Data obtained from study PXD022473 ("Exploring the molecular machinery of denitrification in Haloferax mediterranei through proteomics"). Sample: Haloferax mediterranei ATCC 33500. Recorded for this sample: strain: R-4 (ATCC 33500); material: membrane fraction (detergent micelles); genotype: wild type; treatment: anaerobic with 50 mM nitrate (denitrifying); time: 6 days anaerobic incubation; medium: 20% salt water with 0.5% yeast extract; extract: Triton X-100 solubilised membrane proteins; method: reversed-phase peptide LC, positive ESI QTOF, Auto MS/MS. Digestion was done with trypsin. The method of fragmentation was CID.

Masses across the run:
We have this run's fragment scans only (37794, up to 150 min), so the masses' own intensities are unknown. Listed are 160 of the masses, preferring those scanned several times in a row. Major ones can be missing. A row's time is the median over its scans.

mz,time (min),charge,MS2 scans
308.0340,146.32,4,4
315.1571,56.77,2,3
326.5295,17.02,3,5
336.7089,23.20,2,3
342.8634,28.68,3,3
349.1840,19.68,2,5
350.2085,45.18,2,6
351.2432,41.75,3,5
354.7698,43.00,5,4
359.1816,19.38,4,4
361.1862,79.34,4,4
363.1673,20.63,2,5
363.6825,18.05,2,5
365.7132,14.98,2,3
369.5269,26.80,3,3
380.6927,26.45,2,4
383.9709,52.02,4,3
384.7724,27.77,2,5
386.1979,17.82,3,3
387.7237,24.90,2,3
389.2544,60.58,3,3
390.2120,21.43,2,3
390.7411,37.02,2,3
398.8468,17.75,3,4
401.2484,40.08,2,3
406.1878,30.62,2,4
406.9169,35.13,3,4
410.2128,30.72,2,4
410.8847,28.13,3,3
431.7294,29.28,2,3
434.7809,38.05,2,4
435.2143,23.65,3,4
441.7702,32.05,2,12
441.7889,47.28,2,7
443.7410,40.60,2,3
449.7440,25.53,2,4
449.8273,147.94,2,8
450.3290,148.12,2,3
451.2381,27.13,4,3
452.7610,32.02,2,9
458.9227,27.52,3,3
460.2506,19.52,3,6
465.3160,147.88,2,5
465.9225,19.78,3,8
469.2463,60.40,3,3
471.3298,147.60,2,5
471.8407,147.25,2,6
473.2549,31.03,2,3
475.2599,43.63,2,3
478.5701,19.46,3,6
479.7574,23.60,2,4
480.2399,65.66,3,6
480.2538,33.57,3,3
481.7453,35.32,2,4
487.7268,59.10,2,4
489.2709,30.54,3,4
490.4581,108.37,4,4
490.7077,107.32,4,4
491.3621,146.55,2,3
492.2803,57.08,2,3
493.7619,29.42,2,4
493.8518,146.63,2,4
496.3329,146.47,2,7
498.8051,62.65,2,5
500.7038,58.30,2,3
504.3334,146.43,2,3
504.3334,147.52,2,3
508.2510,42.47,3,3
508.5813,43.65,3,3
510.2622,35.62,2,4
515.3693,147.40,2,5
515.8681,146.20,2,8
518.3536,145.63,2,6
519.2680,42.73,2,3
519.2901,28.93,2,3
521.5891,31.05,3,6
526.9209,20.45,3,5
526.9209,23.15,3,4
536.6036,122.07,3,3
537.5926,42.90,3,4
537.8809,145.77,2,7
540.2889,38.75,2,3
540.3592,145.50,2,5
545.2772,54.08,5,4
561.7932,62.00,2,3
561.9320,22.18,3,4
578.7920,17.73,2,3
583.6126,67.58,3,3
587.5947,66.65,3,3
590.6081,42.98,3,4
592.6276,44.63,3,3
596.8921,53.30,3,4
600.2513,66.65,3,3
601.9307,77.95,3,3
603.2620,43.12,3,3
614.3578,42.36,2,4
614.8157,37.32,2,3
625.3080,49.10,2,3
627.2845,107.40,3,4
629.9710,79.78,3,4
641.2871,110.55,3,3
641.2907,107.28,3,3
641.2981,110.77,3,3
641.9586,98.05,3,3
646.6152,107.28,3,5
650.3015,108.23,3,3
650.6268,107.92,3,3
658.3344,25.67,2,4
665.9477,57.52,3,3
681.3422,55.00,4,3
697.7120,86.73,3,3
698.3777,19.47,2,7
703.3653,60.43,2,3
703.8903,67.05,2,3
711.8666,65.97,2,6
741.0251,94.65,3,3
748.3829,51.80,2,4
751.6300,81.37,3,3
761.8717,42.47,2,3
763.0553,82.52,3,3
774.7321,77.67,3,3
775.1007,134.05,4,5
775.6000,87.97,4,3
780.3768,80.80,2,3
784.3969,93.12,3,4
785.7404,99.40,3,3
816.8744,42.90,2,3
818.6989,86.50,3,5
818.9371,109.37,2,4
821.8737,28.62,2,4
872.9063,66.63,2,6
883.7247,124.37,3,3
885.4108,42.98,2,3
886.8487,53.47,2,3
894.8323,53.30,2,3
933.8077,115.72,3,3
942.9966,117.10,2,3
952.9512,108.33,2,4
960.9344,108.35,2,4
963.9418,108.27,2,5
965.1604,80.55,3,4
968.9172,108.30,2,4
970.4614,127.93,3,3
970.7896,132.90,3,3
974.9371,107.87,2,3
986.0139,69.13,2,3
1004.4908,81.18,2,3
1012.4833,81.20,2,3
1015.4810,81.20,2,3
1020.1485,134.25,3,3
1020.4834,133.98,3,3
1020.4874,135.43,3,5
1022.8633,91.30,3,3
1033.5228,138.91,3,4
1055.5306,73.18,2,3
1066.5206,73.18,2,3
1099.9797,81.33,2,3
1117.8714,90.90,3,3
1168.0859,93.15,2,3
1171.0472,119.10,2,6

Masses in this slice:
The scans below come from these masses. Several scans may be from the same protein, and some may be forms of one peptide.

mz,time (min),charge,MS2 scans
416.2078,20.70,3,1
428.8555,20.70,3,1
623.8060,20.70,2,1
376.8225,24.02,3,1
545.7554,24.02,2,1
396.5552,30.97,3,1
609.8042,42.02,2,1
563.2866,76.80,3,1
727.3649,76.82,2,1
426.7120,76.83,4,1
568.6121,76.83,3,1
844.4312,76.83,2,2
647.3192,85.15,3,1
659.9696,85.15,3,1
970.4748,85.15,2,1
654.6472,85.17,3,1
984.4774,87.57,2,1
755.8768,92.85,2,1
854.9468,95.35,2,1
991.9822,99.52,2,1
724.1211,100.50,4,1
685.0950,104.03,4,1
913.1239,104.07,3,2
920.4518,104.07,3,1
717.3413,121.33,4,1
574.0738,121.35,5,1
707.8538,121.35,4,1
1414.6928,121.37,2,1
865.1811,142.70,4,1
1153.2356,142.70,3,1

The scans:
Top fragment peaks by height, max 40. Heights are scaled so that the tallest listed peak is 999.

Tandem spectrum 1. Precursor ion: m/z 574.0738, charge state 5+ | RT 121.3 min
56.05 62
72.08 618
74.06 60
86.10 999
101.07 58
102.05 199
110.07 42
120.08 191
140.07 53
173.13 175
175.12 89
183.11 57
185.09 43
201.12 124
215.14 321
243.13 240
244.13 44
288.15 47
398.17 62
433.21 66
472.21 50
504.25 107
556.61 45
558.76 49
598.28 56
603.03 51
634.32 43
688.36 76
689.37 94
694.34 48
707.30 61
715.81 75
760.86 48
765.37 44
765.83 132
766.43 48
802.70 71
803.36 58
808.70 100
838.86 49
Fragment ions: y1 +R (175.12); y3 +EE (433.21); y4 +A (504.25); y5++ +A (288.15); y6 +L (688.36); y12++ (715.81); y21+++ (808.70); b2 +LE (243.13); y12-NH3++ (707.30); a2 (215.14); internal-TV-CO (173.13); internal-TV (201.12); imm V (72.08); imm L/I (86.10); imm E (102.05); imm H (110.07); imm F (120.08)
Putative peptide: LETVESELHDIAVEEGEFLLAAEER and a calcium ion in place of two protons (+37.947 Da), position not fixed by the fragments
Confidence: 40%
Other contenders: other, 60%
Source protein: A-type ATP synthase subunit I (atpI, I3R1C6), if the peptide is right

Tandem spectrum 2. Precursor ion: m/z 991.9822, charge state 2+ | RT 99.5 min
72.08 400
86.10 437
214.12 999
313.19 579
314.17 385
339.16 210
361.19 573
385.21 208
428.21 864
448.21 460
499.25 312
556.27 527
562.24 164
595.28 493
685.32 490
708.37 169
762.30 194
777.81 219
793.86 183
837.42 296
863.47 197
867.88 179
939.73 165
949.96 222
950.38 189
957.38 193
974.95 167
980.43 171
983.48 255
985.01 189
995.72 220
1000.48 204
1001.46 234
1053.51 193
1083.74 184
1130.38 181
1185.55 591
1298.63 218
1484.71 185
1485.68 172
Fragment ions: y3 +GER (361.19); y4 +S (448.21); y5 +F (595.28); y6 +I (708.37); y7 +E (837.42); y8 +Y (1000.48); y10 +NA (1185.55); y11 +I (1298.63); y13 +GE (1484.71); b2 +(carb)-AV (214.12); b3 +V (313.19); b4 +D (428.21); b5 +A (499.25); b6 +G (556.27); b7 +E (685.32); b10 +INA (983.48); y9-H2O (1053.51); internal-VVD (314.17); internal-VVDA (385.21); imm V (72.08); imm L/I (86.10)
Putative peptide: (carb)-AVVDAGEINAYEIFSGER
Confidence: 90%
Source protein: A-type ATP synthase subunit I (atpI, I3R1C6)

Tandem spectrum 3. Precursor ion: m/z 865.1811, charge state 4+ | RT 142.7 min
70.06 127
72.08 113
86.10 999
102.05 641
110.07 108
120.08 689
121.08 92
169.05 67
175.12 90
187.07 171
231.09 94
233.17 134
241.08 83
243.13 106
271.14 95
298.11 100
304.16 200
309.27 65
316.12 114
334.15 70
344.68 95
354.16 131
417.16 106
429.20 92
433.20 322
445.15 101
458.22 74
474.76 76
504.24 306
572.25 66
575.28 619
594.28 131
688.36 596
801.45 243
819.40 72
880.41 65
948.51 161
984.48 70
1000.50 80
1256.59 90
Fragment ions: y1 +R (175.12); y2 +E (304.16); y3 +E (433.20); y4 +A (504.24); y5 +A (575.28); y6 +L (688.36); y6++ (344.68); y7 +L (801.45); y8 +F (948.51); y8++ (474.76); y26+++ (1000.50); b2 +EL (243.13); b3-H2O (354.16); a1 (102.05); internal-EG (187.07); internal-AVEE (429.20); imm V (72.08); imm L/I (86.10); imm H (110.07); imm F (120.08)
Putative peptide: ELESK(carb)LETVESELHDIAVEEGEFLLAAEER
Confidence: 35%
Other contenders: other, 65%
Source protein: A-type ATP synthase subunit I (atpI, I3R1C6), if the peptide is right

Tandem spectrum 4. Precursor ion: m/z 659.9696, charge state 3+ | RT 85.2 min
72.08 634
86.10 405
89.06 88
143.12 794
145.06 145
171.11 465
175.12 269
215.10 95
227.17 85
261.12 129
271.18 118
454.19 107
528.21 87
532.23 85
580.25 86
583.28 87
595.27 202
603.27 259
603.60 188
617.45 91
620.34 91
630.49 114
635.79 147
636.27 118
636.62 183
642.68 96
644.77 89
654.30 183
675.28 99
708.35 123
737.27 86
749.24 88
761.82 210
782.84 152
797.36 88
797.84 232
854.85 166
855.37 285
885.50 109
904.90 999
Fragment ions: y1 +R (175.12); y5 (595.27); y6 +I (708.35); y13++ (761.82); y15++ +DA (854.85); b2 +AV (171.11); a2 (143.12); internal-SG (145.06); imm V (72.08); imm L/I (86.10)
Putative peptide: AVVDAGEINAYEIFSGER with a potassium ion in place of a proton (+37.956 Da) (unlocalised)
Confidence: 40%
Other contenders: other, 60%
Source protein: A-type ATP synthase subunit I (atpI, I3R1C6), if the peptide is right

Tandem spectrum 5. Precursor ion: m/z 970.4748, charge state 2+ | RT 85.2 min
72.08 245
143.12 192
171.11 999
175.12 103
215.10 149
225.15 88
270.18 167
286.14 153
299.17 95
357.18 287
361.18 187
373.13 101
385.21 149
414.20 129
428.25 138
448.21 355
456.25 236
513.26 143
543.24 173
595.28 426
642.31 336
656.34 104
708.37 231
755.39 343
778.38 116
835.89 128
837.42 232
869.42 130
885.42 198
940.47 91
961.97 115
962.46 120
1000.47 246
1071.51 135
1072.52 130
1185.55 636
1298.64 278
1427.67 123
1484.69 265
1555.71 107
Compared with scan 2, the neutral mass is about 43.01 Da lighter. Shared peaks include that scan's y4, y5, y6, y7, y8, y10, y11 and y13. Moved by the same mass: that scan's b5 to 456.25, b6 to 513.26, b7 to 642.31, b10 to 940.47.
Fragment ions: y1 +R (175.12); y3 +GE (361.18); y4 +S (448.21); y5 +F (595.28); y6 +I (708.37); y7 +E (837.42); y8 +Y (1000.47); y9 +A (1071.51); y10 +N (1185.55); y11 +I (1298.64); y12 +E (1427.67); y13 +G (1484.69); y14 +A (1555.71); y14++ (778.38); y15++ +D (835.89); y16++ +V (885.42); b2 +AV (171.11); b3 +V (270.18); b4 +D (385.21); b5 +A (456.25); b6 +G (513.26); b7 +E (642.31); b8 +I (755.39); b9 +N (869.42); b10 +A (940.47); a2 (143.12); a5 (428.25); parent-NH3++ (961.97); internal-VD (215.10); internal-VDA (286.14); internal-INA (299.17); internal-EIN (357.18); internal-DAGE (373.13); internal-GEIN (414.20); imm V (72.08)
Putative peptide: AVVDAGEINAYEIFSGER
Confidence: 99%
Source protein: A-type ATP synthase subunit I (atpI, I3R1C6)

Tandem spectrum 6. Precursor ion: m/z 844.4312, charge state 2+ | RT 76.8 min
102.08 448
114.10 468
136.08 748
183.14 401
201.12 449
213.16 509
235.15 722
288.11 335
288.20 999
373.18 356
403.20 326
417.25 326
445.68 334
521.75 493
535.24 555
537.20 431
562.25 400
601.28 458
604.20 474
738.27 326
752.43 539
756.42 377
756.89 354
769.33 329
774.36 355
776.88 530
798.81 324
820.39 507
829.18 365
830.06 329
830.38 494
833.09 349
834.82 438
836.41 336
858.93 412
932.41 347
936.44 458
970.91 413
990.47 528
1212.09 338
Fragment ions: y2 +IR (288.20); y3 +E (417.25); y6 +PLE (756.42); b2 +IV (213.16); b5 +PD(na)D (562.25)
Putative peptide: IVPDDALGEPLEEIR with a sodium ion in place of a proton (+21.982 Da); the site is not settled
Confidence: 40%
Other contenders: other, 60%
Source protein: A-type ATP synthase subunit I (atpI, I3R1C6), if the peptide is right

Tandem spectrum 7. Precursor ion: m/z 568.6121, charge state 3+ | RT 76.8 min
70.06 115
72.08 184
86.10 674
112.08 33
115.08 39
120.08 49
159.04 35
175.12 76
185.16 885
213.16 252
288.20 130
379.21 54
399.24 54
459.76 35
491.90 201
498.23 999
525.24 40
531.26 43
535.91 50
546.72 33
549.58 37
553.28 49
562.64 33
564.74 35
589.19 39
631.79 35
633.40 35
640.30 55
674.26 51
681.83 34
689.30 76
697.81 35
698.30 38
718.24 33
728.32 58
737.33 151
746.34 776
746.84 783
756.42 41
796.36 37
Fragment ions: y1 +R (175.12); y2 +I (288.20); y6 (756.42); y11++ (640.30); y12++ +D (697.81); y13++ +P (746.34); b2 +IV (213.16); y3-H2O (399.24); y11-NH3++ (631.79); y12-NH3++ (689.30); y13-H2O++ (737.33); a2 (185.16); imm P (70.06); imm V (72.08); imm L/I (86.10); y12++ 13C (698.30); y13++ 13C (746.84)
Putative peptide: IVPDDALGEPLEEIR with a calcium ion in place of two protons (+37.947 Da) (unlocalised)
Confidence: 40%
Other contenders: other, 60%
Source protein: A-type ATP synthase subunit I (atpI, I3R1C6), if the peptide is right

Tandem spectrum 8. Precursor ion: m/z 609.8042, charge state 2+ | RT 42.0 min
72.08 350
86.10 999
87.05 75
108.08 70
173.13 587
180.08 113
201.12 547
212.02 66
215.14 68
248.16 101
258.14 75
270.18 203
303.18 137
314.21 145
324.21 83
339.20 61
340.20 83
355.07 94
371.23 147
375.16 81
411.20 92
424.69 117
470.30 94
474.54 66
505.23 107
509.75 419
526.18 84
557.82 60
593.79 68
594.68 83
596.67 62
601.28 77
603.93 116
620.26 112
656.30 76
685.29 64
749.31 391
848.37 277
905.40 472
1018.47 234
Fragment ions: y3 +AGR (303.18); y5 +SD (505.23); y6 +D (620.26); y7 +E (749.31); y7++ (375.16); y8 +V (848.37); y8++ (424.69); y9 +G (905.40); y10 +L (1018.47); y10++ (509.75); b2 +SI (201.12); b3 +L (314.21); b4 +G (371.23); b5 +V (470.30); a2 (173.13); imm V (72.08); imm L/I (86.10)
Putative peptide: SILGVEDSDAGR
Confidence: 99%
Source protein: A-type ATP synthase subunit I (atpI, I3R1C6)

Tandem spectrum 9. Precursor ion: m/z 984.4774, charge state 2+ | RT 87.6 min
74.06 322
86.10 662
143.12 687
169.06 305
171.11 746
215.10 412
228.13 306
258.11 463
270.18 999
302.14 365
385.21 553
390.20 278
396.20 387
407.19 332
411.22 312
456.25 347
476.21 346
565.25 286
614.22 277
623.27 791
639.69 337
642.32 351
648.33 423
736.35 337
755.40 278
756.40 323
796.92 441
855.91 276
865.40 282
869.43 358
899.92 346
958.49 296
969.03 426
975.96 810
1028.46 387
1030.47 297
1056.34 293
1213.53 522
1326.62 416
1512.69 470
Compared with scan 5, the neutral mass is about 28.01 Da heavier. The peaks in common include scan 5's b2, b3, b4, b5, b7, b8 and b9. Moved by the same mass: that scan's y4 to 476.21, y5 to 623.27, y8 to 1028.46, y10 to 1213.53, y11 to 1326.62.
Fragment ions: y4 (476.21); y5 +F (623.27); y6 +I (736.35); y7 +E (865.40); y8 +Y (1028.46); y10 +NA (1213.53); y11 +I (1326.62); y13 +GE (1512.69); b2 +AV (171.11); b3 +V (270.18); b4 +D (385.21); b5 +A (456.25); b7 +GE (642.32); b8 +I (755.40); b9 +N (869.43); a2 (143.12); parent-NH3++ (975.96); internal-VD (215.10); internal-AGE (258.11); imm L/I (86.10)
Putative peptide: AVVDAGEINAYEIFS(fo)GER
Confidence: 85%
Other contenders: other, 15%
Source protein: A-type ATP synthase subunit I (atpI, I3R1C6)

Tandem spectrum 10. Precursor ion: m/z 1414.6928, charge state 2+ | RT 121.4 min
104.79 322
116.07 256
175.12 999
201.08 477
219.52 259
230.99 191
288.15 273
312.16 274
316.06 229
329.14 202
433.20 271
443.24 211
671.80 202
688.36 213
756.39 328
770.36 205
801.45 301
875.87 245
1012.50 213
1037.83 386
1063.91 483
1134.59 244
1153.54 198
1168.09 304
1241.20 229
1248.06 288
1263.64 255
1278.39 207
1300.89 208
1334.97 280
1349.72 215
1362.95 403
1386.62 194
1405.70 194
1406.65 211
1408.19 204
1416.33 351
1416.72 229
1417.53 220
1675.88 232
Fragment ions: y1 +R (175.12); y3 +EE (433.20); y6 +LAA (688.36); y7 +L (801.45); y10 +GEF (1134.59); y11 +E (1263.64); y15 (1675.88); b10 (1153.54); y18-NH3++ (1012.50); b7-H2O (770.36); parent-H2O++ (1405.70)
Putative peptide: LETVESELHDIAVEEGEFLLAAEER
Confidence: 90%
Source protein: A-type ATP synthase subunit I (atpI, I3R1C6)

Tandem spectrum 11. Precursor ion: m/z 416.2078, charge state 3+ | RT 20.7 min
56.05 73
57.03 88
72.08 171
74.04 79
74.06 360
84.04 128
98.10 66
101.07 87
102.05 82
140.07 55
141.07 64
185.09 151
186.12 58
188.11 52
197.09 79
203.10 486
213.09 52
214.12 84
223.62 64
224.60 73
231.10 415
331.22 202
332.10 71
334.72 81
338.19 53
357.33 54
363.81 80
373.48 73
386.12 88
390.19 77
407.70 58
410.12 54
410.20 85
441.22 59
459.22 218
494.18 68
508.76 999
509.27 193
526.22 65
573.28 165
Fragment ions: y2 +RR (331.22); y3++ +D (223.62); y7++ (459.22); y8++ +V (508.76); y9++ +E (573.28); b2 +TE (231.10); b2-H2O (213.09); a1 (74.06); a2 (203.10); parent-H2O+++ (410.20); internal-VN (214.12); imm V (72.08); imm E-H2O (84.04); imm E (102.05)
Putative peptide: TEVNELDDRR
Confidence: 98%
Source protein: A-type ATP synthase subunit I (atpI, I3R1C6)

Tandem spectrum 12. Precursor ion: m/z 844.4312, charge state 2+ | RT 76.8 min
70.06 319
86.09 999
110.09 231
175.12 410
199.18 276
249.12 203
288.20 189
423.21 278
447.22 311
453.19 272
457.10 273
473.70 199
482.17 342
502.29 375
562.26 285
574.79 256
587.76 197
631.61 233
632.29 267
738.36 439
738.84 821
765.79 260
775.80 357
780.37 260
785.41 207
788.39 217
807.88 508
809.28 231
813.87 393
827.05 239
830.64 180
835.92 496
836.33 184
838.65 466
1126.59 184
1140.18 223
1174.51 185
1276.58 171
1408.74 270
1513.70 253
Fragment ions: y1 +R (175.12); y2 +I (288.20); y10 (1126.59); y13++ +PD(na)D (738.36); b4 (447.22); parent-NH3++ (835.92); imm P (70.06); imm L/I (86.09)
Putative peptide: IVPDDALGEPLEEIR with a sodium ion in place of a proton (+21.982 Da) (unlocalised)
Confidence: 40%
Other contenders: other, 60%
Source protein: A-type ATP synthase subunit I (atpI, I3R1C6), if the peptide is right

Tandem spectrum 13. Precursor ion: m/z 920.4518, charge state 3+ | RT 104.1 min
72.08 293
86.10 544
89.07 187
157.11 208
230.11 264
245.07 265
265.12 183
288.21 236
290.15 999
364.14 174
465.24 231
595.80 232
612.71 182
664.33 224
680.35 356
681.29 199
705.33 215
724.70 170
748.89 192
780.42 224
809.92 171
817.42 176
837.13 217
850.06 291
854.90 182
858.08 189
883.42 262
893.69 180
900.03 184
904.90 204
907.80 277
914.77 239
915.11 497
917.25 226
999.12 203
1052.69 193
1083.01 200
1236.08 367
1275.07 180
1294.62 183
Fragment ions: none made
Putative peptide: unknown

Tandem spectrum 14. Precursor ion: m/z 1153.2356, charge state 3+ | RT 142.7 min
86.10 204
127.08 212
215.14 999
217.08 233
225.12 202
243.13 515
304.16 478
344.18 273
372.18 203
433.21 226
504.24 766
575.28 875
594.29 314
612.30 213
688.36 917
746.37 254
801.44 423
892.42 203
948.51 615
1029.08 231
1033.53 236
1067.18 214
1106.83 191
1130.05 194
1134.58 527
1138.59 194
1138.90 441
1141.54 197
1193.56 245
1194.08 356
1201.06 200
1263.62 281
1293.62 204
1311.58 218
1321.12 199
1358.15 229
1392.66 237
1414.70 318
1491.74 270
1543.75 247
Compared with scan 10, the neutral mass is about 629.31 Da heavier. Shared peaks include scan 10's y3, y6, y7, y10 and y11.
Fragment ions: y2 +ER (304.16); y3 +E (433.21); y4 +A (504.24); y5 +A (575.28); y6 +L (688.36); y7 +L (801.44); y8 +F (948.51); y10 +GE (1134.58); y11 +E (1263.62); y12 +E (1392.66); y13 +V (1491.74); y13++ (746.37); y21++ (1193.56); y23++ +TV (1293.62); y24++ +E (1358.15); y25++ +L (1414.70); y27++ +SK(carb) (1543.75); b2 +EL (243.13); b3 +E (372.18); b18++ (1033.53); b2-H2O (225.12); b5-H2O (612.30); a2 (215.14); a3 (344.18); imm L/I (86.10)
Putative peptide: ELESK(carb)LETVESELHDIAVEEGEFLLAAEER
Confidence: 90%
Source protein: A-type ATP synthase subunit I (atpI, I3R1C6)

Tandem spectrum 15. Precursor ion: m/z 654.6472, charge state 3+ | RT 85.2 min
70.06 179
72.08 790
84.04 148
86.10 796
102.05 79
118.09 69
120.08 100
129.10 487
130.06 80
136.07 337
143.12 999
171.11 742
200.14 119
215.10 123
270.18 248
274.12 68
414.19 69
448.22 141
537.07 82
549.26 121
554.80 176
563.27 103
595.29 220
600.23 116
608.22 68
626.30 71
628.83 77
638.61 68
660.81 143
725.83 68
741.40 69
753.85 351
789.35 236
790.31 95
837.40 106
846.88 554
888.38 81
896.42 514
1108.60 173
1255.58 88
Fragment ions: y4 (448.22); y5 +F (595.29); y11++ (660.81); y13++ +GE (753.85); y14++ +A (789.35); y15++ +D (846.88); y16++ +V (896.42); b2 +AV (171.11); b3 +V (270.18); a2 (143.12); internal-VD (215.10); imm V (72.08); imm E-H2O (84.04); imm L/I (86.10); imm F (120.08); imm Y (136.07)
Putative peptide: AVVDAGEINAYEIFSGER plus a sodium ion in place of a proton (+21.982 Da), site not determined
Confidence: 40%
Other contenders: other, 60%
Source protein: A-type ATP synthase subunit I (atpI, I3R1C6), if the peptide is right

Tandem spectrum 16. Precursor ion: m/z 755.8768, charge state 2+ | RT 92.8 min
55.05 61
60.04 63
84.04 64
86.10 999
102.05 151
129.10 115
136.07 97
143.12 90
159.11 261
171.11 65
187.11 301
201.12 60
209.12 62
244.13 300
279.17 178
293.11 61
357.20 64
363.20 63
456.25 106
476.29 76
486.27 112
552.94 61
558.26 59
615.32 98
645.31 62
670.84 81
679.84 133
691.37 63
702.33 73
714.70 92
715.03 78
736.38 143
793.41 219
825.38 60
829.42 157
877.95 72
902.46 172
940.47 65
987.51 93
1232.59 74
Compared with scan 5, the neutral mass is about 429.20 Da lighter. Recurring here: scan 5's b2, b5 and b10. Moved by the same mass: that scan's y6 to 279.17 (y2 here).
Fragment ions: y2 +IF (279.17); b2 +AV (171.11); b5 +VDA (456.25); b10 (940.47); b12 +YE (1232.59); a2 (143.12); imm L/I (86.10); imm E (102.05); imm Y (136.07)
Putative peptide: AVVDAGEINAYEIF
Confidence: 70%
Other contenders: other, 30%
Source protein: A-type ATP synthase subunit I (atpI, I3R1C6), if the peptide is right

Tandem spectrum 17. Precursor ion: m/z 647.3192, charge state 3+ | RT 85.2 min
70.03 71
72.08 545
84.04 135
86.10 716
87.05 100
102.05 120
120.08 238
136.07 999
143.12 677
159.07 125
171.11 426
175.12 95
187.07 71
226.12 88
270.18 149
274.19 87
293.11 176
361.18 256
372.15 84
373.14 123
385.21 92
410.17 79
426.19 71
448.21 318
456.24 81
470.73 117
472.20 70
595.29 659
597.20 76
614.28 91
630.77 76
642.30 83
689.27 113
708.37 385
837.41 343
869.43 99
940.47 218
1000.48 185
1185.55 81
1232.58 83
The same neutral mass as scan 5, at another charge and at about the same time. Shared peaks include that scan's y1, y3, y4, y5, y6, y7, y8 and y10.
Fragment ions: y1 +R (175.12); y3 +GE (361.18); y4 +S (448.21); y5 +F (595.29); y6 +I (708.37); y7 +E (837.41); y8 +Y (1000.48); y10 +NA (1185.55); b2 +AV (171.11); b3 +V (270.18); b4 +D (385.21); b5 +A (456.24); b7 +GE (642.30); b9 +IN (869.43); b10 +A (940.47); b12 +YE (1232.58); a2 (143.12); internal-DA (187.07); internal-YE (293.11); imm V (72.08); imm E-H2O (84.04); imm L/I (86.10); imm N (87.05); imm F (120.08); imm Y (136.07)
Putative peptide: AVVDAGEINAYEIFSGER
Confidence: 99%
Source protein: A-type ATP synthase subunit I (atpI, I3R1C6)

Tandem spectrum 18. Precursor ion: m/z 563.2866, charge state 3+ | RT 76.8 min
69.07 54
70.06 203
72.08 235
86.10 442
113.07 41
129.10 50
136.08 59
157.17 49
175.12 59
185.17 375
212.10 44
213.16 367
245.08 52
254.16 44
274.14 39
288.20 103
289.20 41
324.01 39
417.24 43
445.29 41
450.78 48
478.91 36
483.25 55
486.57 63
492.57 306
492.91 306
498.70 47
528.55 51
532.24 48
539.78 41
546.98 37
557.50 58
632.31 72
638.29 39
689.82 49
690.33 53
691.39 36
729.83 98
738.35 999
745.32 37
Fragment ions: none made
Putative peptide: none found

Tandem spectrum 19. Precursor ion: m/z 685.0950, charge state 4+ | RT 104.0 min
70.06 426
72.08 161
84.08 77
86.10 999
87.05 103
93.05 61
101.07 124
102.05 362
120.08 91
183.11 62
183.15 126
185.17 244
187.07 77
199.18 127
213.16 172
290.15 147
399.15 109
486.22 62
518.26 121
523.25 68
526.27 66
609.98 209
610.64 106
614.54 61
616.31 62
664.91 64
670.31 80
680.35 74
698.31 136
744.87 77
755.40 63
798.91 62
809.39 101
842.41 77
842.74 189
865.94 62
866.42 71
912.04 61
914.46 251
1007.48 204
Fragment ions: y2 +DR (290.15); y4 +LD (518.26); y11++ (680.35); y12++ +E (744.87); y13++ +E (809.39); y14++ +L (865.94); y15++ +P (914.46); y15+++ (609.98); y17++ +GE (1007.48); y22+++ (842.41); b2 +IV (213.16); y8-H2O++ (486.22); a2 (185.17); internal-DA (187.07); imm P (70.06); imm V (72.08); imm L/I (86.10); imm N (87.05); imm E (102.05); y22+++ 13C (842.74)
Putative peptide: IVPDDALGEPLEEIRTEVNELDDR
Confidence: 90%
Source protein: A-type ATP synthase subunit I (atpI, I3R1C6)

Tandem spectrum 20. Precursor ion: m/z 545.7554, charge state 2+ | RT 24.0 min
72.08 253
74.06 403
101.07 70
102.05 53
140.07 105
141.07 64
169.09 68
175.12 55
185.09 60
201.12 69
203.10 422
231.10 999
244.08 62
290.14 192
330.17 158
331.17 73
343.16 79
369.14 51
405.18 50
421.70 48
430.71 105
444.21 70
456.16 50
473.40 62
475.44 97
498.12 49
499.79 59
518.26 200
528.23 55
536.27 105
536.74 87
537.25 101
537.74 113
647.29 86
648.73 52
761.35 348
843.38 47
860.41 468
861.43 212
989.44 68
Against scan 11, the neutral mass is about 156.11 Da lighter. The peaks in common include that scan's b2. Shifted by that mass, divided by the ion's charge: that scan's y2 to 175.12 (y1 here), y8++ to 430.71 (y7++ here).
Fragment ions: y1 +R (175.12); y2 +D (290.14); y3 +D (405.18); y4 +L (518.26); y5 +E (647.29); y6 +N (761.35); y7 +V (860.41); y7++ (430.71); y8 +E (989.44); b2 +TE (231.10); b3 +V (330.17); b4 +N (444.21); y7-NH3 (843.38); y7-H2O++ (421.70); a1 (74.06); a2 (203.10); parent-H2O++ (536.74); parent-NH3++ (537.25); internal-EVN (343.16); imm V (72.08)
Putative peptide: TEVNELDDR
Confidence: 99%
Source protein: A-type ATP synthase subunit I (atpI, I3R1C6)

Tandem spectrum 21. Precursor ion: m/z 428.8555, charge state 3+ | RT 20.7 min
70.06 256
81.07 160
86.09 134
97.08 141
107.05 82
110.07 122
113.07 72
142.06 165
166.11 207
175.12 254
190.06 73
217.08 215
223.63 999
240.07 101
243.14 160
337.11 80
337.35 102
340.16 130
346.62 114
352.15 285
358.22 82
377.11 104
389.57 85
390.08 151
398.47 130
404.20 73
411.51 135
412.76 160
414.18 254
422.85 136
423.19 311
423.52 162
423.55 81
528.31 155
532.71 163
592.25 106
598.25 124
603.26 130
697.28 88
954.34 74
Fragment ions: none made
Putative peptide: not identified

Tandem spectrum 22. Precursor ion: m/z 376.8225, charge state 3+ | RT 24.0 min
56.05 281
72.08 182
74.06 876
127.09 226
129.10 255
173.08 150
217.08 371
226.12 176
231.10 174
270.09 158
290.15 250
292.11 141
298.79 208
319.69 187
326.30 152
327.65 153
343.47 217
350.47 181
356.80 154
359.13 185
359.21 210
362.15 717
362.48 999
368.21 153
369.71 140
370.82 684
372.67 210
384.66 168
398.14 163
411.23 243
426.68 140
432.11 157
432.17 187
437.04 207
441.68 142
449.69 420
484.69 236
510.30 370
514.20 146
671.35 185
Fragment ions: none made
Putative peptide: not identified

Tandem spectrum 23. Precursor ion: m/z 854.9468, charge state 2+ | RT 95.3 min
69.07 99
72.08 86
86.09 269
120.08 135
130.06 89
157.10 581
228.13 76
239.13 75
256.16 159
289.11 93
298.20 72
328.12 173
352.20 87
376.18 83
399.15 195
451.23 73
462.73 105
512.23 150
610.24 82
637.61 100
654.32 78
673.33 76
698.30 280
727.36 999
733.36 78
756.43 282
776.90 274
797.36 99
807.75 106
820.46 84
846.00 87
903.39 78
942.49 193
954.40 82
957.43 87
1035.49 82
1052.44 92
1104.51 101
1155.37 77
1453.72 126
Fragment ions: y6 (756.43); y8 +GE (942.49); y13 (1453.72); y13++ (727.36); y14++ +V (776.90); b1 +(carb)-I (157.10); b2 +V (256.16); b6 (654.32); internal-PDD (328.12); internal-PDDAL (512.23); imm V (72.08); imm L/I (86.09)
Putative peptide: (carb)-IVPDDALGEPLEEIR
Confidence: 40%
Other contenders: other, 60%
Source protein: A-type ATP synthase subunit I (atpI, I3R1C6), if the peptide is right

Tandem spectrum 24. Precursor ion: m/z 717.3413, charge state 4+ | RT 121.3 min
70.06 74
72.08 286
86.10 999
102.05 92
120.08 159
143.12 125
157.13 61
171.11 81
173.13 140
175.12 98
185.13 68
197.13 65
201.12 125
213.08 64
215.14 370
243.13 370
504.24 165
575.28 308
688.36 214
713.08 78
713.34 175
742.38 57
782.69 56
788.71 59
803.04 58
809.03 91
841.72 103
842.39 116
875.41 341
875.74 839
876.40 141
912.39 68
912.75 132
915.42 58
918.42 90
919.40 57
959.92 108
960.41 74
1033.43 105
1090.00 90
Fragment ions: y1 +R (175.12); y4 +AEE (504.24); y5 +A (575.28); y6 +L (688.36); y22+++ (841.72); y23+++ +T (875.41); y24+++ +E (918.42); b2 +LE (243.13); b17++ (959.92); b18++ +F (1033.43); b19++ +L (1090.00); a2 (215.14); parent-NH3++++ (713.08); internal-TV-CO (173.13); internal-TV (201.12); imm V (72.08); imm L/I (86.10); imm E (102.05); imm F (120.08); parent-NH3++++ 13C (713.34); y23+++ 13C (875.74)
Putative peptide: LETVESELHDIAVEEGEFLLAAEER plus a calcium ion in place of two protons (+37.947 Da), site not determined
Confidence: 40%
Other contenders: other, 60%
Source protein: A-type ATP synthase subunit I (atpI, I3R1C6), if the peptide is right

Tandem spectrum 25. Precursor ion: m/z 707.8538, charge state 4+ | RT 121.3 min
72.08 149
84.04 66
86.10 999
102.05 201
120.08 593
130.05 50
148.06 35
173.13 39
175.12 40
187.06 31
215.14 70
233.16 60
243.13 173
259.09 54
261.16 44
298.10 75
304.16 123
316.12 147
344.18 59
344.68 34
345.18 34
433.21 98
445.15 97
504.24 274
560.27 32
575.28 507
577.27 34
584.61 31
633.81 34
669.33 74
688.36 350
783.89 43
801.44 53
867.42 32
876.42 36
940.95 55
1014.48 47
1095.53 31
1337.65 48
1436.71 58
The same neutral mass as scan 10, at another charge and at about the same time. Shared peaks include scan 10's y1, y3, y6 and y7.
Fragment ions: y1 +R (175.12); y2 +E (304.16); y3 +E (433.21); y4 +A (504.24); y5 +A (575.28); y6 +L (688.36); y7 +L (801.44); b2 +LE (243.13); b3 +T (344.18); b10++ (577.27); b11++ +I (633.81); b12 +A (1337.65); b12++ (669.33); b13 +V (1436.71); b16++ +EEG (876.42); b17++ +E (940.95); b18++ +F (1014.48); b16-H2O++ (867.42); a2 (215.14); internal-EE (259.09); internal-FL (261.16); internal-EEG-H2O (298.10); internal-EEG (316.12); imm V (72.08); imm E-H2O (84.04); imm L/I (86.10); imm E (102.05); imm F (120.08)
Putative peptide: LETVESELHDIAVEEGEFLLAAEER
Confidence: 99%
Source protein: A-type ATP synthase subunit I (atpI, I3R1C6)

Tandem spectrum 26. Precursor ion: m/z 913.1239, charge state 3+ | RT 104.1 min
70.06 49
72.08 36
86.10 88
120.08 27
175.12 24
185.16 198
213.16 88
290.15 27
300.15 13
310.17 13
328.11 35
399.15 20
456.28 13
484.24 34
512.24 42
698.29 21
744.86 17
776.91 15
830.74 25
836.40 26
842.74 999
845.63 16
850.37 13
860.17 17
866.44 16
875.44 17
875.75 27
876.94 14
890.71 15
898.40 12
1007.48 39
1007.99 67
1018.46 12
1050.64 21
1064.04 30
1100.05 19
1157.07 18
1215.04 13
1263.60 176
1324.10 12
The same neutral mass as scan 19, at another charge and at about the same time. Shared peaks include scan 19's b2, y2, y12++ and y17++.
Fragment ions: y1 +R (175.12); y2 +D (290.15); y12++ (744.86); y17++ (1007.48); y18++ +L (1064.04); y20++ +DA (1157.07); b2 +IV (213.16); b16-NH3++ (866.44); a2 (185.16); internal-DAL (300.15); internal-PDD (328.11); internal-PDDA (399.15); imm P (70.06); imm V (72.08); imm L/I (86.10); y17++ 13C (1007.99)
Putative peptide: IVPDDALGEPLEEIRTEVNELDDR
Confidence: 90%
Source protein: A-type ATP synthase subunit I (atpI, I3R1C6)

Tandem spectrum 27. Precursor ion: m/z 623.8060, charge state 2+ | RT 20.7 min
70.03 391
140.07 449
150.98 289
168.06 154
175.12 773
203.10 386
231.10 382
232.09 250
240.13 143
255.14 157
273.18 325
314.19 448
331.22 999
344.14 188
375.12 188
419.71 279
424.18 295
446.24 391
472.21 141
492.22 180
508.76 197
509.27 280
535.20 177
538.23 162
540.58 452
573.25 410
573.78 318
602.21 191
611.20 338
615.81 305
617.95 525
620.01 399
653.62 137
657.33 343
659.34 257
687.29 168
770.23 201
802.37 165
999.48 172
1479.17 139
The same neutral mass as scan 11, in a different charge state and at about the same time. Shared peaks include scan 11's b2, y2 and y8++.
Fragment ions: y1 +R (175.12); y2 +R (331.22); y3 +D (446.24); y8++ (508.76); b2 +TE (231.10); b5 +VNE (573.25); y2-NH3 (314.19); y5-NH3 (657.33); y8-NH3 (999.48); a2 (203.10); internal-LDD (344.14)
Putative peptide: TEVNELDDRR
Confidence: 99%
Source protein: A-type ATP synthase subunit I (atpI, I3R1C6)

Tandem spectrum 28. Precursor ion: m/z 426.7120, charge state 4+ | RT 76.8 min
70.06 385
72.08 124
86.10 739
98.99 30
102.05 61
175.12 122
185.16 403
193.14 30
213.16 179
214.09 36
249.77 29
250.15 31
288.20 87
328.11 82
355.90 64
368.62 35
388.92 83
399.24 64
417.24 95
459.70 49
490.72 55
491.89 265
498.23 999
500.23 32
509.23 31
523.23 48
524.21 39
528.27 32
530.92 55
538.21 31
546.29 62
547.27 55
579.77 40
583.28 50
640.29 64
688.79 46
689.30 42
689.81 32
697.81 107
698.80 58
Compared with scan 26, this peptide measures about 1033.53 Da lighter. Recurring here: scan 26's b2 and y1. Shifted by that mass, divided by the ion's charge: that scan's y17++ to 490.72 (y8++ here), y18++ to 547.27 (y9++ here), y20++ to 640.29 (y11++ here).
Fragment ions: y1 +R (175.12); y2 +I (288.20); y3 +E (417.24); y4 +E (546.29); y8++ (490.72); y9++ +L (547.27); y11++ +DA (640.29); y12++ +D (697.81); b2 +IV (213.16); y3-H2O (399.24); y12-NH3++ (689.30); a2 (185.16); internal-PDD (328.11); imm P (70.06); imm V (72.08); imm L/I (86.10); imm E (102.05)
Putative peptide: IVPDDALGEPLEEIR and a potassium ion in place of a proton (+37.956 Da), position not fixed by the fragments
Confidence: 90%
Source protein: A-type ATP synthase subunit I (atpI, I3R1C6)

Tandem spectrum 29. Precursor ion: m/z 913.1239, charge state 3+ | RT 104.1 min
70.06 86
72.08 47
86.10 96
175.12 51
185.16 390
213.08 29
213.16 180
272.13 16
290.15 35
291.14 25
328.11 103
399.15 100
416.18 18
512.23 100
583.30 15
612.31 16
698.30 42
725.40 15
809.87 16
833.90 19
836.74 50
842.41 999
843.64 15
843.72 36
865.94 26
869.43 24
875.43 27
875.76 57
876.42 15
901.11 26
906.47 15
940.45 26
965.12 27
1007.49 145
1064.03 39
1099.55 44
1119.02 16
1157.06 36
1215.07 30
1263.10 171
Same precursor as scan 26 and at about the same time. Recurring here: scan 26's b2, y1, y2, y18++ and y20++.
Fragment ions: y1 +R (175.12); y2 +D (290.15); y14++ (865.94); y18++ (1064.03); y19++ +A (1099.55); y20++ +D (1157.06); y22++ +PD (1263.10); y23+++ +V (875.43); b2 +IV (213.16); b10 (1007.49); y2-H2O (272.13); y7-H2O (842.41); a2 (185.16); internal-PDD (328.11); internal-PDDA (399.15); internal-PDDAL (512.23); imm P (70.06); imm V (72.08); imm L/I (86.10); y23+++ 13C (875.76)
Putative peptide: IVPDDALGEPLEEIRTEVNELDDR
Confidence: 90%
Source protein: A-type ATP synthase subunit I (atpI, I3R1C6)

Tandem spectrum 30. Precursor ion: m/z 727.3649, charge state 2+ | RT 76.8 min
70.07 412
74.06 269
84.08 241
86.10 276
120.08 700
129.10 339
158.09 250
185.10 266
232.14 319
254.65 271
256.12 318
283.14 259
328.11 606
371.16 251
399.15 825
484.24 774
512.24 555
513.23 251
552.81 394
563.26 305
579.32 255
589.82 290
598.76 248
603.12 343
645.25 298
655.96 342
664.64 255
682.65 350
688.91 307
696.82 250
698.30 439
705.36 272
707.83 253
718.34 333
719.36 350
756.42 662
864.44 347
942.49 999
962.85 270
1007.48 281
Fragment ions: y6 (756.42); y8 +GE (942.49); b3 +PDD (328.11); b4 +A (399.15); b5 +L (512.24); b7 +GE (698.30); y1-NH3 (158.09); a2 (185.10); a4 (371.16); a5 (484.24); imm P (70.07); imm L/I (86.10)
Putative peptide: PDDALGEPLEEIR
Confidence: 60%
Other contenders: other, 40%
Source protein: A-type ATP synthase subunit I (atpI, I3R1C6), if the peptide is right

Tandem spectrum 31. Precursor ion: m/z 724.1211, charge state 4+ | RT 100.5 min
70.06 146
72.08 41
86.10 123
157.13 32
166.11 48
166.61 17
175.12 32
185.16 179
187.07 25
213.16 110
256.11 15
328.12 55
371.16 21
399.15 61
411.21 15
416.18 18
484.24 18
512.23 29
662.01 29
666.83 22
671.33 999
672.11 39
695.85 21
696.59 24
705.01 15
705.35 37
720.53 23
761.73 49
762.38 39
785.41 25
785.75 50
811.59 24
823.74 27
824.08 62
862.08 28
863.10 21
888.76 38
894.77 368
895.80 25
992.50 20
Against scan 19, the neutral mass is about 156.10 Da heavier. Recurring here: that scan's b2. Moved by the same mass, divided by the ion's charge: scan 19's y15++ to 992.50 (y16++ here), y15+++ to 662.01 (y16+++ here).
Fragment ions: y1 +R (175.12); y2++ +R (166.11); y16++ (992.50); y16+++ (662.01); y17+++ +E (705.01); y19+++ +LG (761.73); y20+++ +A (785.41); y21+++ +D (823.74); y22+++ +D (862.08); y24++++ +VP (695.85); b2 +IV (213.16); a2 (185.16); internal-PDD (328.12); internal-PDDAL (512.23); imm P (70.06); imm V (72.08); imm L/I (86.10); y17+++ 13C (705.35); y21+++ 13C (824.08)
Putative peptide: IVPDDALGEPLEEIRTEVNELDDRR
Confidence: 85%
Other contenders: other, 15%
Source protein: A-type ATP synthase subunit I (atpI, I3R1C6)

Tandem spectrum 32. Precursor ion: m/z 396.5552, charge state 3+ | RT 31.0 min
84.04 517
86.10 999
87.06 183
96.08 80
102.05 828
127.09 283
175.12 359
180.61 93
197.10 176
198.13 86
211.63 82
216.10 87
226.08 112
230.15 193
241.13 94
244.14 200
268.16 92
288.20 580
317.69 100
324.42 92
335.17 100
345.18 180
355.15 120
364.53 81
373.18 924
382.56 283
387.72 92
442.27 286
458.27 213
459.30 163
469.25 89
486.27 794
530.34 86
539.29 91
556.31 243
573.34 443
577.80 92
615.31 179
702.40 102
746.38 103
Fragment ions: y1 +R (175.12); y2 +L (288.20); y3 +K(carb) (459.30); y3++ (230.15); y4 +N (573.34); y5 +E (702.40); b2 +RS (244.14); b3 +E (373.18); b4 +L (486.27); b5 +E (615.31); y3-NH3 (442.27); y4-NH3 (556.31); b4-NH3 (469.25); a3 (345.18); imm E-H2O (84.04); imm L/I (86.10); imm N (87.06); imm E (102.05)
Putative peptide: RSELENK(carb)LR
Confidence: 90%
Source protein: A-type ATP synthase subunit I (atpI, I3R1C6)

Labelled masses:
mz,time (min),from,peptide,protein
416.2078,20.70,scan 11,TEVNELDDRR,atpI
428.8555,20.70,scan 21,not assigned,-
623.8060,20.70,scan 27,TEVNELDDRR,atpI
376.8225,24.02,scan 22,not assigned,-
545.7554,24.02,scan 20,TEVNELDDR,atpI
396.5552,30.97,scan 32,RSELENK(carb)LR,atpI
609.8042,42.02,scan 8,SILGVEDSDAGR,atpI
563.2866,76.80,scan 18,not assigned,-
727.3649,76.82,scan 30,PDDALGEPLEEIR (uncertain),"atpI, if the peptide is right"
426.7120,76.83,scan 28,IVPDDALGEPLEEIR with a potassium ion in place of a proton (+37.956 Da) (unlocalised),atpI
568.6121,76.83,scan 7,IVPDDALGEPLEEIR + a calcium ion in place of two protons (+37.947 Da) (site open) (only a guess),"atpI, if the peptide is right"
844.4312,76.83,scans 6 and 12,IVPDDALGEPLEEIR + a sodium ion in place of a proton (+21.982 Da) (site open) (only a guess),"atpI, if the peptide is right"
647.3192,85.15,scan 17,AVVDAGEINAYEIFSGER,atpI
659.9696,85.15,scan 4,AVVDAGEINAYEIFSGER with a potassium ion in place of a proton (+37.956 Da); the site is not settled (only a guess),"atpI, if the peptide is right"
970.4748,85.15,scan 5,AVVDAGEINAYEIFSGER,atpI
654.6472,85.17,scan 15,"AVVDAGEINAYEIFSGER plus a sodium ion in place of a proton (+21.982 Da), site not determined (only a guess)","atpI, if the peptide is right"
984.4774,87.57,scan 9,AVVDAGEINAYEIFS(fo)GER,atpI
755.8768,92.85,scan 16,AVVDAGEINAYEIF (uncertain),"atpI, if the peptide is right"
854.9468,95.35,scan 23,(carb)-IVPDDALGEPLEEIR (only a guess),"atpI, if the peptide is right"
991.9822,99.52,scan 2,(carb)-AVVDAGEINAYEIFSGER,atpI
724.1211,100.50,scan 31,IVPDDALGEPLEEIRTEVNELDDRR,atpI
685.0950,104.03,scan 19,IVPDDALGEPLEEIRTEVNELDDR,atpI
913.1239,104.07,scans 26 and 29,IVPDDALGEPLEEIRTEVNELDDR,atpI
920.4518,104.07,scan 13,not assigned,-
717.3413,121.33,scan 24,"LETVESELHDIAVEEGEFLLAAEER, carrying a calcium ion in place of two protons (+37.947 Da) at an undetermined site (only a guess)","atpI, if the peptide is right"
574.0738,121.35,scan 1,LETVESELHDIAVEEGEFLLAAEER with a calcium ion in place of two protons (+37.947 Da) (unlocalised) (only a guess),"atpI, if the peptide is right"
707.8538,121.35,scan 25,LETVESELHDIAVEEGEFLLAAEER,atpI
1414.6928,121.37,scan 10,LETVESELHDIAVEEGEFLLAAEER,atpI
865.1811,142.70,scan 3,ELESK(carb)LETVESELHDIAVEEGEFLLAAEER (only a guess),"atpI, if the peptide is right"
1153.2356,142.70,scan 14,ELESK(carb)LETVESELHDIAVEEGEFLLAAEER,atpI

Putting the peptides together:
- Scans 2, 5, 8, 9, 10, 11, 14, 17, 19, 20, 25, 26, 27, 28, 29, 31 and 32: 10 peptides of A-type ATP synthase subunit I (atpI, I3R1C6). These scans cover residues 71-82, 85-117, 160-177 and 228-257 of its 729 residues. Scans 1, 3, 4, 6, 7, 12, 15, 16, 23, 24 and 30 may belong here too.